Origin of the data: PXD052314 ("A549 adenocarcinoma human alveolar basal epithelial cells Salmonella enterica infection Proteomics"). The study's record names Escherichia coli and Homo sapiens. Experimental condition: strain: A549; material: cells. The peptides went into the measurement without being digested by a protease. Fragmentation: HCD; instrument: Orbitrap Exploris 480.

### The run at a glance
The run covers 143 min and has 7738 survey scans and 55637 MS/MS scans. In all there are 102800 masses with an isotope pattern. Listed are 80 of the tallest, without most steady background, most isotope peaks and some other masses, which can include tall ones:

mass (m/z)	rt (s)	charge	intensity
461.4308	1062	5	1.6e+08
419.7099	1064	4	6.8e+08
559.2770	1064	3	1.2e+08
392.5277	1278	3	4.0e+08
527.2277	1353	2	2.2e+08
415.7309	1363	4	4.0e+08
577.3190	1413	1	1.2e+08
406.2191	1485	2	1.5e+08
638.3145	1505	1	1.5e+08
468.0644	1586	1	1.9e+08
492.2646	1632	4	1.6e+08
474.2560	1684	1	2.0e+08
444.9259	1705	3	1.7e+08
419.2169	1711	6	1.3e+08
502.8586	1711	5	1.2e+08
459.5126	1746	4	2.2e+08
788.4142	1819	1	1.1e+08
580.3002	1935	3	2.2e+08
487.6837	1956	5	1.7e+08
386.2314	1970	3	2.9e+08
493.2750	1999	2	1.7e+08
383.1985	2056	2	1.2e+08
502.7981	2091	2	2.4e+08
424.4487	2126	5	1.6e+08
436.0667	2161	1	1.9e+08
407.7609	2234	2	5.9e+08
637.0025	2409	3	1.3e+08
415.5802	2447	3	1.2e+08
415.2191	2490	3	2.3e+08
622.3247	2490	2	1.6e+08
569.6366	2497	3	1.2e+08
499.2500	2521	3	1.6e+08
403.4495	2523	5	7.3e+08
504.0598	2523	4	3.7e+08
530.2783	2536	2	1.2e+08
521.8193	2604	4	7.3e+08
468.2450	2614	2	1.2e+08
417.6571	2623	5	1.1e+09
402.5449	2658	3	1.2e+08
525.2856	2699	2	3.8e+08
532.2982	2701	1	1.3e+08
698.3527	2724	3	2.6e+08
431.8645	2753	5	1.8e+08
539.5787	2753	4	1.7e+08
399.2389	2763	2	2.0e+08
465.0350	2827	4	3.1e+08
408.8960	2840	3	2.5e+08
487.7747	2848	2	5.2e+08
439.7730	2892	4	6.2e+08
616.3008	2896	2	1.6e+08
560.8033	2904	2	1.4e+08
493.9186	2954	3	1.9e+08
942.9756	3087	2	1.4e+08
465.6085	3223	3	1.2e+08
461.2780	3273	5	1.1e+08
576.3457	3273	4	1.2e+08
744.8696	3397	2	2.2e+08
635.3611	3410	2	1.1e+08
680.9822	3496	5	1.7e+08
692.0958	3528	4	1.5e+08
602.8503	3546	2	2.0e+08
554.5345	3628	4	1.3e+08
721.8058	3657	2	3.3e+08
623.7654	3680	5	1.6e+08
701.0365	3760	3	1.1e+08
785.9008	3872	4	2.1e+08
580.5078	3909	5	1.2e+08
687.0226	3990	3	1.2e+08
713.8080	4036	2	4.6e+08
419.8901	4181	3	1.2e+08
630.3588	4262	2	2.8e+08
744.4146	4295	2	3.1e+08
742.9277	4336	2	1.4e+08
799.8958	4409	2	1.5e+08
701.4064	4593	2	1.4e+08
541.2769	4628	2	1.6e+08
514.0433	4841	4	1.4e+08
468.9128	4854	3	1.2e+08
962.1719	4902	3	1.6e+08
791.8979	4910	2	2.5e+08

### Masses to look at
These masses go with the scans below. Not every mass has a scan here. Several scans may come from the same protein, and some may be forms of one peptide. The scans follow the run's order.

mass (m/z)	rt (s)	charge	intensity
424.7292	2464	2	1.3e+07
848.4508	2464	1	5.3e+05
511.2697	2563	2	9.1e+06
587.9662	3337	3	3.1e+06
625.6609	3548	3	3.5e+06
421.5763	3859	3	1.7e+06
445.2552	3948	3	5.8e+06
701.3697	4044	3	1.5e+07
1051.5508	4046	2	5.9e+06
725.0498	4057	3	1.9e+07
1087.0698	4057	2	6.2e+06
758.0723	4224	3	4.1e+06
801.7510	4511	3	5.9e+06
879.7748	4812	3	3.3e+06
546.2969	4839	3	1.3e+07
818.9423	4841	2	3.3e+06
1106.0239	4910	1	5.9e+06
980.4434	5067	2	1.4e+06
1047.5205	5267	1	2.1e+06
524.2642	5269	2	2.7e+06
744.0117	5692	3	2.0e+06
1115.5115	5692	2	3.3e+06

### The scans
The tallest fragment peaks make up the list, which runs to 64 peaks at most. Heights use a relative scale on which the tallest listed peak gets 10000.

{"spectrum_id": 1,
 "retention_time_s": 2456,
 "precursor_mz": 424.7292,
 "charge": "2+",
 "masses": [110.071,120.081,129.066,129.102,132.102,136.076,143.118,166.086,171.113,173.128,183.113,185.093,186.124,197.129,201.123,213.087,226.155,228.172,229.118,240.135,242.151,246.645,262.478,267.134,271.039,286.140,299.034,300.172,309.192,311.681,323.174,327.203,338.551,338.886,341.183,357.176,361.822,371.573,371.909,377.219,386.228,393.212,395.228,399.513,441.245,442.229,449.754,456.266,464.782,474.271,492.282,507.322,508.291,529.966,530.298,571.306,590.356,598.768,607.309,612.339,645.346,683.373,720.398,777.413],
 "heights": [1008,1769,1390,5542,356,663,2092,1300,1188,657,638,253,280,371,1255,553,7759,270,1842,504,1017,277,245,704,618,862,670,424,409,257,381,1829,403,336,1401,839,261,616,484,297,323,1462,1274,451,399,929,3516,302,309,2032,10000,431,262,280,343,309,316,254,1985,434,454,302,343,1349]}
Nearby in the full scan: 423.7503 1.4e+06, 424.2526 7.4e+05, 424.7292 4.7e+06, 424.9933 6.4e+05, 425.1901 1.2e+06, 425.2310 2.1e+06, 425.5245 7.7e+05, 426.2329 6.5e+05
Rank 1: AGLDPKTF
Assignment confidence: almost certain
Next best: none
Protein: Proteasome subunit beta type-3 (PSMB3, P49720)
What each peak is: {"120.081": "F immonium", "129.066": "b2", "166.086": "y1", "242.151": "b3", "246.645": "y4++", "267.134": "y2", "286.140": "int GLD", "309.192": "int PKT-H2O", "327.203": "int PKT", "341.183": "int DPK", "357.176": "b4", "377.219": "y3-H2O", "395.228": "y3", "442.229": "int DPKT", "474.271": "y4-H2O", "492.282": "y4", "607.309": "y5", "683.373": "b7", "720.398": "y6", "777.413": "y7"}

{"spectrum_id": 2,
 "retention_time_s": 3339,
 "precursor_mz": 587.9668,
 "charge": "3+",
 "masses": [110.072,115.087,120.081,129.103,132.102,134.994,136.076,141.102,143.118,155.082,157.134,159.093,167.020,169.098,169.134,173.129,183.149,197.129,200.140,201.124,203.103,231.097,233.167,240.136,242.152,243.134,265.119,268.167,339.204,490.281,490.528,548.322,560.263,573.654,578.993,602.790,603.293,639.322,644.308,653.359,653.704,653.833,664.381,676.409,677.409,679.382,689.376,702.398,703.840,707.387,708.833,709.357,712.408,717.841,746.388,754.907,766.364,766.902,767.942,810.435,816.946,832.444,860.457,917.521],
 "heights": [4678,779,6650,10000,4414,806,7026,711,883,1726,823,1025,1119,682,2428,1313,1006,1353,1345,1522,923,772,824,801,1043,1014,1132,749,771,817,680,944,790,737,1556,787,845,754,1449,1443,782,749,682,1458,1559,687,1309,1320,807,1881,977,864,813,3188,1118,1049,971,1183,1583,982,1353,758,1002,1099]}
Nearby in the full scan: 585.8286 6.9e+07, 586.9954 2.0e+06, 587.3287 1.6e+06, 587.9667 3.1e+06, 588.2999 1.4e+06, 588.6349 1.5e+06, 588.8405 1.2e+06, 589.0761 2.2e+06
Rank 1: YEKRFGPYYTEPVI
Assignment confidence: more likely than not
Next best: none
Protein: Proteasome subunit beta type-3 (PSMB3, P49720), if the peptide is right
What each peak is: {"120.081": "F immonium", "132.102": "y1", "136.076": "Y immonium", "265.119": "a2", "602.790": "b9++", "603.293": "b9++ isotope", "644.308": "b10-H2O++", "708.833": "b11-H2O++", "717.841": "b11++", "766.364": "b12++", "860.457": "b7-H2O"}

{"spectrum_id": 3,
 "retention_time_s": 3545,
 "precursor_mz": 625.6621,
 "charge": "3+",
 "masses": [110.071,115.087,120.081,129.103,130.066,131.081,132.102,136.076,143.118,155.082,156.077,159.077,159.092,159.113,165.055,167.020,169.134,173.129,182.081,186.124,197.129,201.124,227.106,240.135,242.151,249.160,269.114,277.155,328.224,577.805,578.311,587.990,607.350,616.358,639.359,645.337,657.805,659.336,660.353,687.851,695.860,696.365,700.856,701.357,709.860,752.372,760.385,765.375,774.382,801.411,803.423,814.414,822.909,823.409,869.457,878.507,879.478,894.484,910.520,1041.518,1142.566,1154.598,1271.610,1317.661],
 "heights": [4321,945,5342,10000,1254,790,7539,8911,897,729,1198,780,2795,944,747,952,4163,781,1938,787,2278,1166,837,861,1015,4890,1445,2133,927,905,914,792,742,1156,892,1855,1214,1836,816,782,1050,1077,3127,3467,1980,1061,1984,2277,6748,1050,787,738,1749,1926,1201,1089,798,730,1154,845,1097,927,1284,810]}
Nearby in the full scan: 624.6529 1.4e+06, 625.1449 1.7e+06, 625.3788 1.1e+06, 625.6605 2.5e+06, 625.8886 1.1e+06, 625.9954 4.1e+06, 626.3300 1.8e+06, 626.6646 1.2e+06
Rank 1: LYEKRFGPYYTEPVI
Assignment confidence: almost certain
Next best: none
Protein: Proteasome subunit beta type-3 (PSMB3, P49720)
What each peak is: {"120.081": "F immonium", "132.102": "y1", "136.076": "Y immonium", "155.082": "int GP", "169.134": "int PV-CO", "197.129": "int PV", "249.160": "a2", "277.155": "b2", "328.224": "y3", "577.805": "b9++", "578.311": "b9++ isotope", "659.336": "b10++", "700.856": "b11-H2O++", "701.357": "b11-H2O++ isotope", "709.860": "b11++", "765.375": "b12-H2O++", "774.382": "b12++", "822.909": "b13++", "823.409": "b13++ isotope", "894.484": "b7", "1154.598": "b9", "1317.661": "b10"}

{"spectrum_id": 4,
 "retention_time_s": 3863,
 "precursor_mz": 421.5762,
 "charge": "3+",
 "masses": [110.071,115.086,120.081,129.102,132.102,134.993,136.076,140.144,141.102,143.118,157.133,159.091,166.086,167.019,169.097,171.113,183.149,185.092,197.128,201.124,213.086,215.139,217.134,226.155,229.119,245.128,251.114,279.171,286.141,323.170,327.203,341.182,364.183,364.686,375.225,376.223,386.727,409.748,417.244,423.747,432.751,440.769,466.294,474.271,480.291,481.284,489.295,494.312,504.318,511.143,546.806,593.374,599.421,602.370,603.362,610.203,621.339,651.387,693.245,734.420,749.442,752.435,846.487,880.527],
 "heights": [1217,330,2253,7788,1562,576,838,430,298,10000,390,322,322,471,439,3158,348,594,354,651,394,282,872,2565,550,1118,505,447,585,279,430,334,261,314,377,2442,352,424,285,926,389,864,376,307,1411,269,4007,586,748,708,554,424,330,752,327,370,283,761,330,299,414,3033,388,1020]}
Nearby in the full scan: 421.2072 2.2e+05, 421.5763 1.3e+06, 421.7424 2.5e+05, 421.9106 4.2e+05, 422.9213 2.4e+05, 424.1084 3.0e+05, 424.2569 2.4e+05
Rank 1: GLDPKTFKPFI
Assignment confidence: almost certain
Next best: none
Protein: Proteasome subunit beta type-3 (PSMB3, P49720)
What each peak is: {"120.081": "F immonium", "132.102": "y1", "143.118": "a2", "171.113": "b2", "185.092": "int DP-CO", "201.124": "int LD-CO", "213.086": "int DP", "217.134": "int PF-CO", "226.155": "int PK", "229.119": "int LD", "245.128": "int PF", "279.171": "y2", "286.141": "b3", "327.203": "int PKT", "341.182": "int DPK", "376.223": "y3", "440.769": "y7++", "474.271": "int PKTF", "480.291": "y8-H2O++", "489.295": "y8++", "504.318": "y4", "546.806": "y9++", "602.370": "int PKTFK", "651.387": "y5", "734.420": "y6-H2O", "752.435": "y6", "880.527": "y7"}

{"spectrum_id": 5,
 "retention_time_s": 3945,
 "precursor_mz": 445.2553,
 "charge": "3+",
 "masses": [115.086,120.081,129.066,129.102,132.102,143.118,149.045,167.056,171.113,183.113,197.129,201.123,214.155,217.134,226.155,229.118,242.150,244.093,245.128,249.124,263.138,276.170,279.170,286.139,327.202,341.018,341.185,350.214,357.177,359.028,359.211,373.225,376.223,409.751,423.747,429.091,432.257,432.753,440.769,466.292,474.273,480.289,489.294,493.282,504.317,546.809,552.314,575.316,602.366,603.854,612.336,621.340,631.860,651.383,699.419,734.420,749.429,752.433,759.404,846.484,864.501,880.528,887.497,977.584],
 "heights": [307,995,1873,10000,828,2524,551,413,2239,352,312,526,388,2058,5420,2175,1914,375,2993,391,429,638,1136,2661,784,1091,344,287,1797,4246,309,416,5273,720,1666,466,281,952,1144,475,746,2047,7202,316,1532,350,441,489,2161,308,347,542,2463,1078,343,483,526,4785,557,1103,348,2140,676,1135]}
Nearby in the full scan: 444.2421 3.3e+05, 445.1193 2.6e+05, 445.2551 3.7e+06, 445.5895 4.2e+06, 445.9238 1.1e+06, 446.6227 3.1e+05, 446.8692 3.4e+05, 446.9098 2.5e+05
Relative to scan 4, this peptide measures about 71.04 Da heavier. Shared peaks include scan 4's y3, y4, y5, y6, y7, y7++, y8++ and y9++. Shifted by that mass: scan 4's b2 to 242.150 (b3 here), b3 to 357.177 (b4 here).
Rank 1: AGLDPKTFKPFI
Assignment confidence: almost certain
Next best: none
Protein: Proteasome subunit beta type-3 (PSMB3, P49720)
What each peak is: {"120.081": "F immonium", "129.066": "b2", "132.102": "y1", "143.118": "int GL-CO", "171.113": "int GL", "201.123": "int LD-CO", "214.155": "a3", "217.134": "int PF-CO", "226.155": "int PK", "229.118": "int LD", "242.150": "b3", "245.128": "int PF", "249.124": "int TF", "276.170": "int FK", "279.170": "y2", "286.139": "int GLD", "327.202": "int PKT", "341.185": "int DPK", "357.177": "b4", "373.225": "int FKP", "376.223": "y3", "432.257": "y7-NH3++", "440.769": "y7++", "474.273": "int PKTF", "480.289": "y8-H2O++", "489.294": "y8++", "504.317": "y4", "546.809": "y9++", "602.366": "int PKTFK", "631.860": "y11++", "651.383": "y5", "699.419": "int PKTFKP", "734.420": "y6-H2O", "752.433": "y6", "880.528": "y7", "977.584": "y8"}

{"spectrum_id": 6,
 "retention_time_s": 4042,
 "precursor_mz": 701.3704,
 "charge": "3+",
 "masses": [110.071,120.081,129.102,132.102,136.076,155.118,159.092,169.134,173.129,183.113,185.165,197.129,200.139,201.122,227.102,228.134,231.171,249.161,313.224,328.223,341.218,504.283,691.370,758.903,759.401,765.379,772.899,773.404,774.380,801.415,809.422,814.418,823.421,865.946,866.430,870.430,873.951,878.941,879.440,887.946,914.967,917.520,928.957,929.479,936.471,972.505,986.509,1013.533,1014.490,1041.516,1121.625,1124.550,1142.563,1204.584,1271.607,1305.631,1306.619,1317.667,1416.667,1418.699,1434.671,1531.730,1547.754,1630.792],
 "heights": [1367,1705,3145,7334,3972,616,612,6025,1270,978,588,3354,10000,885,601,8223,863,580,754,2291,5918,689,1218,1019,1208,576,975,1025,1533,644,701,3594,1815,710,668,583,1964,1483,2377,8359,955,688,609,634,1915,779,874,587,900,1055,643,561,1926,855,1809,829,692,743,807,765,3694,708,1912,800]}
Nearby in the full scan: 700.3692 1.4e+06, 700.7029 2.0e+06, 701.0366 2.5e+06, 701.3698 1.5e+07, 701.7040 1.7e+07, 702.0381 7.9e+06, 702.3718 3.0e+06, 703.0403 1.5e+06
Against scan 3, this peptide measures about 227.12 Da heavier. Shared peaks include scan 3's y1 and y3. Moved by the same mass, divided by the ion's charge: that scan's b2 to 504.283 (b4 here), b9++ to 691.370 (b11++ here), b10++ to 772.899 (b12++ here), b11++ to 823.421 (b13++ here), b12++ to 887.946 (b14++ here).
Rank 1: NLLYEKRFGPYYTEPVI
Assignment confidence: almost certain
Next best: none
Protein: Proteasome subunit beta type-3 (PSMB3, P49720)
What each peak is: {"120.081": "F immonium", "132.102": "y1", "136.076": "Y immonium", "169.134": "int PV-CO", "197.129": "int PV", "200.139": "a2", "227.102": "int EP", "228.134": "b2", "231.171": "y2", "313.224": "a3", "328.223": "y3", "341.218": "b3", "504.283": "b4", "691.370": "b11++", "772.899": "b12++", "773.404": "b12++ isotope", "814.418": "b13-H2O++", "823.421": "b13++", "866.430": "y7-H2O", "878.941": "b14-H2O++", "879.440": "b14-NH3++", "887.946": "b14++", "917.520": "b7", "929.479": "y15-NH3++", "936.471": "b15++"}

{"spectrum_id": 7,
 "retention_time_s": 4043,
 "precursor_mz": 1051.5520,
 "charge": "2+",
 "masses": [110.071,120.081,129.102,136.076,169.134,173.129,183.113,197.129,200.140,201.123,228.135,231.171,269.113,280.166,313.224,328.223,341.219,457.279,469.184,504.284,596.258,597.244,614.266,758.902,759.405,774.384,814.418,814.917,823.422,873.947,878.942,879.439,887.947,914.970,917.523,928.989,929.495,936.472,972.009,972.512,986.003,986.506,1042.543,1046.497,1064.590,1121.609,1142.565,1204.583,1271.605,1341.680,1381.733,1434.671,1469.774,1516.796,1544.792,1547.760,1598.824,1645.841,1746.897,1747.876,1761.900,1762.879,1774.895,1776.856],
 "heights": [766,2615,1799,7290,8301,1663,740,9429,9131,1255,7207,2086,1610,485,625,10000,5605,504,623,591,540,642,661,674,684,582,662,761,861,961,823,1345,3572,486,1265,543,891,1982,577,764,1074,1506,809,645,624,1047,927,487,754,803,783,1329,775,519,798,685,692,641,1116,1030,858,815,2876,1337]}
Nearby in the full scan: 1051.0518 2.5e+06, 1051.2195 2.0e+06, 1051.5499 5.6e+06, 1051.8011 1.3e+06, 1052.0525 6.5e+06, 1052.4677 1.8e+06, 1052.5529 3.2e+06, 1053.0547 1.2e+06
The same neutral mass as scan 6, in a different charge state and at about the same time. The peaks in common include scan 6's b3, b4, b7, b13++, b14++, b15++, y2 and y3.
Rank 1: NLLYEKRFGPYYTEPVI
Assignment confidence: almost certain
Next best: none
Protein: Proteasome subunit beta type-3 (PSMB3, P49720)
What each peak is: {"120.081": "F immonium", "136.076": "Y immonium", "169.134": "int PV-CO", "197.129": "int PV", "200.140": "a2", "228.135": "b2", "231.171": "y2", "313.224": "a3", "328.223": "y3", "341.219": "b3", "504.284": "b4", "814.418": "b13-H2O++", "814.917": "b13-NH3++", "823.422": "b13++", "878.942": "b14-H2O++", "879.439": "b14-NH3++", "887.947": "b14++", "917.523": "b7", "928.989": "y15-H2O++", "929.495": "y15-H2O++ isotope", "936.472": "b15++", "986.003": "b16++", "986.506": "b16++ isotope", "1042.543": "parent-H2O++", "1064.590": "b8", "1121.609": "b9", "1341.680": "y11", "1381.733": "b11", "1469.774": "y12", "1516.796": "a12", "1544.792": "b12", "1598.824": "y13", "1645.841": "b13", "1746.897": "a14", "1761.900": "y14", "1774.895": "b14"}

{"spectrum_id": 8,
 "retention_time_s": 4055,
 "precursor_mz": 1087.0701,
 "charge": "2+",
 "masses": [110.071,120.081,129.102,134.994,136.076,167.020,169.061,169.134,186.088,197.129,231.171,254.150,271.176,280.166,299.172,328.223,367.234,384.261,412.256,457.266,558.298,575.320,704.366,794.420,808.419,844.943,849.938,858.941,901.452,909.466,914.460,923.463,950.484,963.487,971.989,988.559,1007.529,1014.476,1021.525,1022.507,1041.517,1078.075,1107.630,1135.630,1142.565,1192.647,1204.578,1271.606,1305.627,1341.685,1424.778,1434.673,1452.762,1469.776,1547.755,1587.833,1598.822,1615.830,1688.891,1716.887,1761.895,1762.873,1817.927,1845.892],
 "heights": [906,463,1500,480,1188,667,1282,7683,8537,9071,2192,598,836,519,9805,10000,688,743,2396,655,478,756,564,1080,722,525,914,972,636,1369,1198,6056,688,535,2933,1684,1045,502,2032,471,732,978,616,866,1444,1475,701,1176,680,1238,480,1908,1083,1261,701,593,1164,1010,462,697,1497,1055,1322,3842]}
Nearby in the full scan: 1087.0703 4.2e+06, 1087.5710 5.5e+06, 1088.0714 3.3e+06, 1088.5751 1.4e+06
Compared with scan 7, this peptide measures about 71.04 Da heavier. Recurring here: scan 7's y2, y3, y11, y12, y13 and y14. Shifted by that mass: scan 7's b2 to 299.172 (b3 here), b3 to 412.256 (b4 here), b4 to 575.320 (b5 here), b7 to 988.559 (b8 here), b8 to 1135.630 (b9 here).
Rank 1: ANLLYEKRFGPYYTEPVI
Assignment confidence: almost certain
Next best: none
Protein: Proteasome subunit beta type-3 (PSMB3, P49720)
What each peak is: {"120.081": "F immonium", "136.076": "Y immonium", "169.061": "b2-NH3", "169.134": "int PV-CO", "186.088": "b2", "197.129": "int PV", "231.171": "y2", "271.176": "a3", "299.172": "b3", "328.223": "y3", "384.261": "a4", "412.256": "b4", "457.266": "y4", "558.298": "b5-NH3", "575.320": "b5", "704.366": "b6", "808.419": "b13++", "849.938": "b14-H2O++", "858.941": "b14++", "914.460": "b15-H2O++", "923.463": "b15++", "963.487": "y8-H2O", "971.989": "b16++", "988.559": "b8", "1021.525": "b17++", "1078.075": "parent-H2O++", "1107.630": "a9", "1135.630": "b9", "1192.647": "b10", "1341.685": "y11", "1424.778": "a12", "1452.762": "b12", "1469.776": "y12", "1587.833": "a13", "1598.822": "y13", "1615.830": "b13", "1688.891": "a14", "1716.887": "b14", "1761.895": "y14"}

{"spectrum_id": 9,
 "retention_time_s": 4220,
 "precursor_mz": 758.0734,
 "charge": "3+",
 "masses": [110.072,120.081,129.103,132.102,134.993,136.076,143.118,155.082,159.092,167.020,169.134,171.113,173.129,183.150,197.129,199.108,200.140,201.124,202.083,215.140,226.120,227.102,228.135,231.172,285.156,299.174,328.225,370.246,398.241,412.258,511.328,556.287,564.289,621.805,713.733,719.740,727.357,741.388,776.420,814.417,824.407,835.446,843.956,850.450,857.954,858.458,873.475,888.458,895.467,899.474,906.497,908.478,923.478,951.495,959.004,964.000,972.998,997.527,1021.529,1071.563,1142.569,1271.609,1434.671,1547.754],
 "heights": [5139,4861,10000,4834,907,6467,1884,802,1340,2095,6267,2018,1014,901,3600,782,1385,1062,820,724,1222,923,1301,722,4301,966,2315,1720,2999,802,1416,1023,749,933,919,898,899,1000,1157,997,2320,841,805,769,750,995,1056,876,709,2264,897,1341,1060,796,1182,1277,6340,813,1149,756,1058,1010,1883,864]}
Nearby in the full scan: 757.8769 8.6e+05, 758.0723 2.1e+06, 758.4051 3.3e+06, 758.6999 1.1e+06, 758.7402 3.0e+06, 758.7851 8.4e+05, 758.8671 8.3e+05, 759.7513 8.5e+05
Compared with scan 8, the neutral mass is about 99.07 Da heavier. Recurring here: that scan's y2 and y3. Moved by the same mass, divided by the ion's charge: scan 8's b2 to 285.156 (b3 here), b3 to 398.241 (b4 here), b4 to 511.328 (b5 here), b13++ to 857.954 (b14++ here), b14++ to 908.478 (b15++ here).
Rank 1: VANLLYEKRFGPYYTEPVI
Assignment confidence: almost certain
Next best: none
Protein: Proteasome subunit beta type-3 (PSMB3, P49720)
What each peak is: {"120.081": "F immonium", "132.102": "y1", "136.076": "Y immonium", "143.118": "a2", "171.113": "b2", "231.172": "y2", "285.156": "b3", "299.174": "int ANL", "328.225": "y3", "370.246": "a4", "398.241": "b4", "412.258": "int ANLL", "511.328": "b5", "776.420": "b13++", "857.954": "b14++", "858.458": "b14++ isotope", "899.474": "b15-H2O++", "908.478": "b15++", "964.000": "b16-H2O++", "972.998": "b16++", "1021.529": "b17++"}

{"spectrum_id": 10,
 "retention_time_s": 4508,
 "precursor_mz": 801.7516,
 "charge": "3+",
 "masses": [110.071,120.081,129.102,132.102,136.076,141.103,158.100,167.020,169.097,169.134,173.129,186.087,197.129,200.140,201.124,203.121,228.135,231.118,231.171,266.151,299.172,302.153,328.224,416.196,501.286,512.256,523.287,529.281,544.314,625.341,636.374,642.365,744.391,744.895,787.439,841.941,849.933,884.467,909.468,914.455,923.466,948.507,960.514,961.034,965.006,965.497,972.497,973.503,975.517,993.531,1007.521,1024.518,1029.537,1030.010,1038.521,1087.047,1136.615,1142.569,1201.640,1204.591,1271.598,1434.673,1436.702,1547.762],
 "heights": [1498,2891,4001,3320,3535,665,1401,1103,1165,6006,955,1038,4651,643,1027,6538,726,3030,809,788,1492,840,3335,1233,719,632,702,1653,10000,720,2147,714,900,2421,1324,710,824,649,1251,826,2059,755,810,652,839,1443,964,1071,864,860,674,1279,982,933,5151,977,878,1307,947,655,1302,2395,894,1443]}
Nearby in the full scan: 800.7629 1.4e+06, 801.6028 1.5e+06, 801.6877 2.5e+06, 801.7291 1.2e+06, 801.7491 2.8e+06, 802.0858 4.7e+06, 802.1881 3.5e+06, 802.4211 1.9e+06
Compared with scan 9, this peptide measures about 131.03 Da heavier. Shared peaks include scan 9's y1, y2 and y3. Moved by the same mass, divided by the ion's charge: scan 9's b2 to 302.153 (b3 here), b3 to 416.196 (b4 here), b4 to 529.281 (b5 here), b5 to 642.365 (b6 here), b13++ to 841.941 (b14++ here).
Rank 1: MVANLLYEKRFGPYYTEPVI
Assignment confidence: almost certain
Next best: none
Protein: Proteasome subunit beta type-3 (PSMB3, P49720)
What each peak is: {"120.081": "F immonium", "132.102": "y1", "136.076": "Y immonium", "169.134": "int PV-CO", "186.087": "int AN", "197.129": "int PV", "200.140": "int NL-CO", "203.121": "a2", "228.135": "int NL", "231.118": "b2", "231.171": "y2", "299.172": "int ANL", "302.153": "b3", "328.224": "y3", "416.196": "b4", "501.286": "a5", "512.256": "b5-NH3", "529.281": "b5", "625.341": "b6-NH3", "642.365": "b6", "841.941": "b14++", "914.455": "b15-H2O++", "923.466": "b15++", "965.006": "b16-H2O++", "965.497": "b16-NH3++", "1030.010": "b17-NH3++", "1038.521": "y9", "1087.047": "b18++", "1136.615": "y19++", "1201.640": "b10-NH3"}

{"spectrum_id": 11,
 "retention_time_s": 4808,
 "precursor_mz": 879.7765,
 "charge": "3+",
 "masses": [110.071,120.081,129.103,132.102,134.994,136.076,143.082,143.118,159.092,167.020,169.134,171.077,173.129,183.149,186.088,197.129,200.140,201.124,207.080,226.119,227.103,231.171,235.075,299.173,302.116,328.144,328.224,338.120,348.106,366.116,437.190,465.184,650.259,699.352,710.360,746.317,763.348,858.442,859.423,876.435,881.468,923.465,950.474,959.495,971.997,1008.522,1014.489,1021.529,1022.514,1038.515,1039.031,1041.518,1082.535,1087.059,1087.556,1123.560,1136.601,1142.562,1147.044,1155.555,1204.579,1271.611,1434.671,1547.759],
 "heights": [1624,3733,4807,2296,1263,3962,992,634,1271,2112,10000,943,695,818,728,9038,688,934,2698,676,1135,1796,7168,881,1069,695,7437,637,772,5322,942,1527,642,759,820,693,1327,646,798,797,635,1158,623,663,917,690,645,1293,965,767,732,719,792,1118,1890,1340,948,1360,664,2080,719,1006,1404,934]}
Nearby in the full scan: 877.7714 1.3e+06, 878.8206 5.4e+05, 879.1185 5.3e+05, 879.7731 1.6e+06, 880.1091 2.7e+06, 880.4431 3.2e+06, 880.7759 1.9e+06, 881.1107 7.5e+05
Relative to scan 10, the neutral mass is about 234.07 Da heavier. Recurring here: scan 10's y1, y2, y3, y9 and y19++. Shifted by that mass: scan 10's b2 to 465.184 (b4 here), b4 to 650.259 (b6 here), b5 to 763.348 (b7 here), b6 to 876.435 (b8 here).
Rank 1: M(ox)SMVANLLYEKRFGPYYTEPVI
Assignment confidence: highly likely
Next best: none
Protein: Proteasome subunit beta type-3 (PSMB3, P49720)
What each peak is: {"120.081": "F immonium", "132.102": "y1", "136.076": "Y immonium", "169.134": "int PV-CO", "171.077": "b2-CH4SO", "186.088": "int AN", "197.129": "int PV", "207.080": "a2", "227.103": "int EP", "231.171": "y2", "235.075": "b2", "299.173": "int ANL", "302.116": "b3-CH4SO", "328.224": "y3", "338.120": "a3", "348.106": "b3-H2O", "366.116": "b3", "437.190": "a4", "465.184": "b4", "650.259": "b6", "699.352": "b7-CH4SO", "746.317": "b7-NH3", "763.348": "b7", "858.442": "parent-CH4SO+++", "876.435": "b8", "1038.515": "y9", "1136.601": "y19++", "1147.044": "b19-NH3++", "1155.555": "b19++"}

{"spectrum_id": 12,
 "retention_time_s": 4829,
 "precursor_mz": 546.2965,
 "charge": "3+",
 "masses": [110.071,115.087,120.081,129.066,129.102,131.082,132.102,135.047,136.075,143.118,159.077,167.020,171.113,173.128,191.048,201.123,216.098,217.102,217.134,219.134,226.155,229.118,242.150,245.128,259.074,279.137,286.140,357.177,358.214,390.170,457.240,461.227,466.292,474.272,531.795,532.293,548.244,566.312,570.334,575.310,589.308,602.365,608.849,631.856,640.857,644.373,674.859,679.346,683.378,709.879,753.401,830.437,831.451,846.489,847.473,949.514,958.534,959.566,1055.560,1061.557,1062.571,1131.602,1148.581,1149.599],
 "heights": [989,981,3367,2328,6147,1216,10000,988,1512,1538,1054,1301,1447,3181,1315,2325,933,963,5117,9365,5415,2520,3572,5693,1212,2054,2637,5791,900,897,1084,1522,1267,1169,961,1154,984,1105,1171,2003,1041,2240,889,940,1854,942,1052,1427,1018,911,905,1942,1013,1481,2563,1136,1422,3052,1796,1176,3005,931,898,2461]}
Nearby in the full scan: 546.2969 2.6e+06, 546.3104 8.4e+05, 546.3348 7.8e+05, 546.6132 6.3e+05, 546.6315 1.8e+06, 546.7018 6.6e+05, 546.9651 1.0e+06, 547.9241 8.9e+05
Relative to scan 5, this peptide measures about 303.12 Da heavier. The peaks in common include that scan's b2, b3, b4 and y1. Moved by the same mass, divided by the ion's charge: that scan's y3 to 679.346 (y6 here), y6 to 1055.560 (y9 here), y8++ to 640.857 (y11++ here).
Rank 1: AGLDPKTFKPFICSL
Assignment confidence: almost certain
Next best: none
Protein: Proteasome subunit beta type-3 (PSMB3, P49720)
What each peak is: {"120.081": "F immonium", "129.066": "b2", "132.102": "y1", "201.123": "y2-H2O", "219.134": "y2", "242.150": "b3", "286.140": "int GLD", "357.177": "b4", "358.214": "int PFI", "474.272": "int PKTF", "602.365": "int PKTFK", "631.856": "y11-H2O++", "640.857": "y11++", "679.346": "y6", "683.378": "b7", "709.879": "b13++", "753.401": "b14++", "830.437": "b8", "958.534": "b9", "1055.560": "y9"}

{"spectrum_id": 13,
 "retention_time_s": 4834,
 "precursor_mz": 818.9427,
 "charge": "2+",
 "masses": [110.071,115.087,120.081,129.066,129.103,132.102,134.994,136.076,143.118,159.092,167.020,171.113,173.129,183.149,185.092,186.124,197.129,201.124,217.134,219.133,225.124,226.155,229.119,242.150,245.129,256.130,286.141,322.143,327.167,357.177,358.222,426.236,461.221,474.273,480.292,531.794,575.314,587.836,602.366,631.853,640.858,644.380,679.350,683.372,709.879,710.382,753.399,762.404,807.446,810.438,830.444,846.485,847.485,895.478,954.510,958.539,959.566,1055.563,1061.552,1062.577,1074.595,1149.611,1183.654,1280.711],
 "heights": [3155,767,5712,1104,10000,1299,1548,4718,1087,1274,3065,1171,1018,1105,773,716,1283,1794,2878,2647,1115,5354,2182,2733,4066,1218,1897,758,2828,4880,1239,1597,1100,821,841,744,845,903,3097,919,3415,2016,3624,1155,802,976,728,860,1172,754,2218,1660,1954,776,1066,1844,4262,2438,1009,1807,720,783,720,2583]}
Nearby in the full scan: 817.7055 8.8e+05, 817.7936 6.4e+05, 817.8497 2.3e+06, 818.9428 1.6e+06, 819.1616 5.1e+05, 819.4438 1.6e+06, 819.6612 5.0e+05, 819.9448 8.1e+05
The same neutral mass as scan 12, at another charge and at about the same time. Recurring here: scan 12's b9, b13++, b14++, y1, y2, y6, y9 and y11++.
Rank 1: AGLDPKTFKPFICSL
Assignment confidence: almost certain
Next best: none
Protein: Proteasome subunit beta type-3 (PSMB3, P49720)
What each peak is: {"120.081": "F immonium", "129.066": "b2", "132.102": "y1", "201.124": "y2-H2O", "219.133": "y2", "242.150": "b3", "286.141": "int GLD", "322.143": "y3", "357.177": "b4", "461.221": "int PFIC", "474.273": "int PKTF", "602.366": "int PKTFK", "631.853": "y11-H2O++", "640.858": "y11++", "679.350": "y6", "683.372": "b7", "709.879": "b13++", "710.382": "b13++ isotope", "753.399": "b14++", "807.446": "y7", "810.438": "parent-NH3++", "830.444": "b8", "954.510": "y8", "958.539": "b9", "1055.563": "y9", "1183.654": "y10", "1280.711": "y11"}

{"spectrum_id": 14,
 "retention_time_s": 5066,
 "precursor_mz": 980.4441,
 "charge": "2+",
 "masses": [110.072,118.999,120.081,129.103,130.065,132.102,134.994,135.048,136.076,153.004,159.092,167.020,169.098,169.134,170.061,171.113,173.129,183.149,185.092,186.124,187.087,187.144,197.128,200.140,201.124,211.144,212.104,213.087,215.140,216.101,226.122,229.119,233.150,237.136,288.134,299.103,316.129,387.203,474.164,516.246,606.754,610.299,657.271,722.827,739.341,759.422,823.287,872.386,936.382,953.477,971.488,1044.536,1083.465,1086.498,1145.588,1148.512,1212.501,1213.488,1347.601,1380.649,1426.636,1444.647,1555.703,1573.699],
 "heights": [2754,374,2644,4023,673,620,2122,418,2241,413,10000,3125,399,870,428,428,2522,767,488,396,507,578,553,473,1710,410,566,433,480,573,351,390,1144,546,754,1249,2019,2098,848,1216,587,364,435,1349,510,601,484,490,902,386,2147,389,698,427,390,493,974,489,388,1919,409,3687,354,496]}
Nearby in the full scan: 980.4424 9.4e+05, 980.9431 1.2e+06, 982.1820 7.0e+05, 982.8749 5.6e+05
Rank 1: SLWEPNM(ox)DPDHLFETI
Assignment confidence: almost certain
Next best: none
Protein: Proteasome subunit beta type-3 (PSMB3, P49720)
What each peak is: {"110.072": "H immonium", "120.081": "F immonium", "132.102": "y1", "159.092": "W immonium", "173.129": "a2", "185.092": "int DP-CO", "201.124": "b2", "212.104": "int PN", "213.087": "int DP", "215.140": "y2-H2O", "233.150": "y2", "288.134": "int WE-CO", "316.129": "int WE", "387.203": "b3", "474.164": "int PNM(ox)D", "516.246": "b4", "610.299": "int PDHLF", "722.827": "y12++", "739.341": "int PDHLFE", "953.477": "y8-H2O", "971.488": "y8", "1347.601": "y11", "1380.649": "y12-CH4SO", "1426.636": "y12-H2O", "1444.647": "y12", "1573.699": "y13"}

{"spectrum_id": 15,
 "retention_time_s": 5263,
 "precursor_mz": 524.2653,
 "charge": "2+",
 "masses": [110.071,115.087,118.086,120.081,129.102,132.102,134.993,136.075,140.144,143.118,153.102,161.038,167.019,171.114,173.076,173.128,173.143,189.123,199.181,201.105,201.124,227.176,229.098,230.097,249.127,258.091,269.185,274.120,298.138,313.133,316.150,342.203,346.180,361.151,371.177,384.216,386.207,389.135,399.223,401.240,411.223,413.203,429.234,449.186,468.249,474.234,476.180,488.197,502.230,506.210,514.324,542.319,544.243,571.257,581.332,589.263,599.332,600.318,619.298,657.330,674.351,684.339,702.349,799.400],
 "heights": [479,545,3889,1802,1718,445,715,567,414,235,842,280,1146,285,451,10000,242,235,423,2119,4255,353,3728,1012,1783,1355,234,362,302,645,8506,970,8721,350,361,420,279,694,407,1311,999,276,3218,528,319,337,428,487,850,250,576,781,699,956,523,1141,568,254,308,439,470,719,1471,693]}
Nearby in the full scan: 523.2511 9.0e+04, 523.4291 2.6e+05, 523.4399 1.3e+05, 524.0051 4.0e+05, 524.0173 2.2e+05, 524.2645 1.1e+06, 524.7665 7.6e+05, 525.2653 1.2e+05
Rank 1: SLDLIGCPMV
Assignment confidence: almost certain
Next best: none
Protein: Proteasome subunit beta type-3 (PSMB3, P49720)
What each peak is: {"118.086": "y1", "143.118": "int IG-CO", "161.038": "int GC", "171.114": "int IG", "173.128": "a2", "199.181": "int LI-CO", "201.124": "b2", "227.176": "int LI", "249.127": "y2", "258.091": "int GCP", "274.120": "int IGC", "298.138": "b3-H2O", "316.150": "b3", "342.203": "int LDL", "346.180": "y3", "371.177": "int IGCP", "399.223": "int DLIG", "401.240": "a4", "411.223": "b4-H2O", "429.234": "b4", "449.186": "y4", "506.210": "y5", "514.324": "a5", "542.319": "b5", "581.332": "b6-H2O", "619.298": "y6", "674.351": "a7", "684.339": "b7-H2O", "702.349": "b7", "799.400": "b8"}

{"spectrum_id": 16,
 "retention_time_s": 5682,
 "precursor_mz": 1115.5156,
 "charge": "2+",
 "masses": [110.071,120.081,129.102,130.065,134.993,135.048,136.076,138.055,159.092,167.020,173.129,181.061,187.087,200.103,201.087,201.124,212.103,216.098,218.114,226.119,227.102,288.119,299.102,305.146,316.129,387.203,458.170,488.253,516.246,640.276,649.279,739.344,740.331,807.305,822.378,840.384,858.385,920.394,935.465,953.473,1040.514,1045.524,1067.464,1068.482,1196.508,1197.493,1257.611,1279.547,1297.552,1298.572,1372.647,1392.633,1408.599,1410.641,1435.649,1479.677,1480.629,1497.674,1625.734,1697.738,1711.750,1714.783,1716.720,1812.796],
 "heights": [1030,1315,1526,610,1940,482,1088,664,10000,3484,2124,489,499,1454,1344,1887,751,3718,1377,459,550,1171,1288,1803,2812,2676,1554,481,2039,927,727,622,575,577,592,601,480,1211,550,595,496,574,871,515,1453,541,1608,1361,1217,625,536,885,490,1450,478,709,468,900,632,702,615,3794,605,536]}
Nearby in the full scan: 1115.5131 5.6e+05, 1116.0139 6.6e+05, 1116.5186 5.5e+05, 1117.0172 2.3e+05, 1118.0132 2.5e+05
Relative to scan 14, the neutral mass is about 270.14 Da heavier. Shared peaks include scan 14's b2, b3 and b4. Moved by the same mass: scan 14's y12 to 1714.783 (y15 here).
Rank 1: SLWEPNMDPDHLFETISQA
Assignment confidence: highly likely
Next best: none
Protein: Proteasome subunit beta type-3 (PSMB3, P49720)
What each peak is: {"110.071": "H immonium", "120.081": "F immonium", "159.092": "W immonium", "173.129": "a2", "200.103": "y2-H2O", "201.087": "y2-NH3", "201.124": "b2", "212.103": "int PN", "216.098": "int SQ", "218.114": "y2", "227.102": "int EP", "288.119": "y3-NH3", "305.146": "y3", "316.129": "int WE", "387.203": "b3", "458.170": "int PNMD", "488.253": "a4", "516.246": "b4", "739.344": "int PDHLFE", "858.385": "b7", "1045.524": "y9", "1257.611": "y11", "1372.647": "y12", "1435.649": "b12", "1697.738": "y15-NH3", "1711.750": "b14", "1714.783": "y15", "1812.796": "b15"}

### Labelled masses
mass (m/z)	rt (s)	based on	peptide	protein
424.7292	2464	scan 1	AGLDPKTF	PSMB3
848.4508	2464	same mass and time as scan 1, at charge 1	AGLDPKTF	PSMB3
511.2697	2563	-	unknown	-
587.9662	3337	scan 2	YEKRFGPYYTEPVI (uncertain)	PSMB3, if the peptide is right
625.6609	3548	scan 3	LYEKRFGPYYTEPVI	PSMB3
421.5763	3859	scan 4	GLDPKTFKPFI	PSMB3
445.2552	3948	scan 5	AGLDPKTFKPFI	PSMB3
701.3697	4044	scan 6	NLLYEKRFGPYYTEPVI	PSMB3
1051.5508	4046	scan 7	NLLYEKRFGPYYTEPVI	PSMB3
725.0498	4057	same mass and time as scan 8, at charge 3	ANLLYEKRFGPYYTEPVI	PSMB3
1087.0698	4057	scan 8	ANLLYEKRFGPYYTEPVI	PSMB3
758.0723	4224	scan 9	VANLLYEKRFGPYYTEPVI	PSMB3
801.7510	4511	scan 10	MVANLLYEKRFGPYYTEPVI	PSMB3
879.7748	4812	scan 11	M(ox)SMVANLLYEKRFGPYYTEPVI	PSMB3
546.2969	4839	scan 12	AGLDPKTFKPFICSL	PSMB3
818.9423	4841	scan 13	AGLDPKTFKPFICSL	PSMB3
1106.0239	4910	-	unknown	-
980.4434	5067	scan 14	SLWEPNM(ox)DPDHLFETI	PSMB3
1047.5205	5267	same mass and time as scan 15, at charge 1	SLDLIGCPMV	PSMB3
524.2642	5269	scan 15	SLDLIGCPMV	PSMB3
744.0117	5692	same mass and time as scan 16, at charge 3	SLWEPNMDPDHLFETISQA	PSMB3
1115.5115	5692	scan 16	SLWEPNMDPDHLFETISQA	PSMB3

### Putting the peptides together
- Scans 1, 3, 4, 5, 6, 7, 8, 9, 10, 11, 12, 13, 14, 15 and 16: 13 peptides of Proteasome subunit beta type-3 (PSMB3, P49720). These scans cover residues 88-132 and 152-170 of its 205 residues. Scan 2 may belong here too.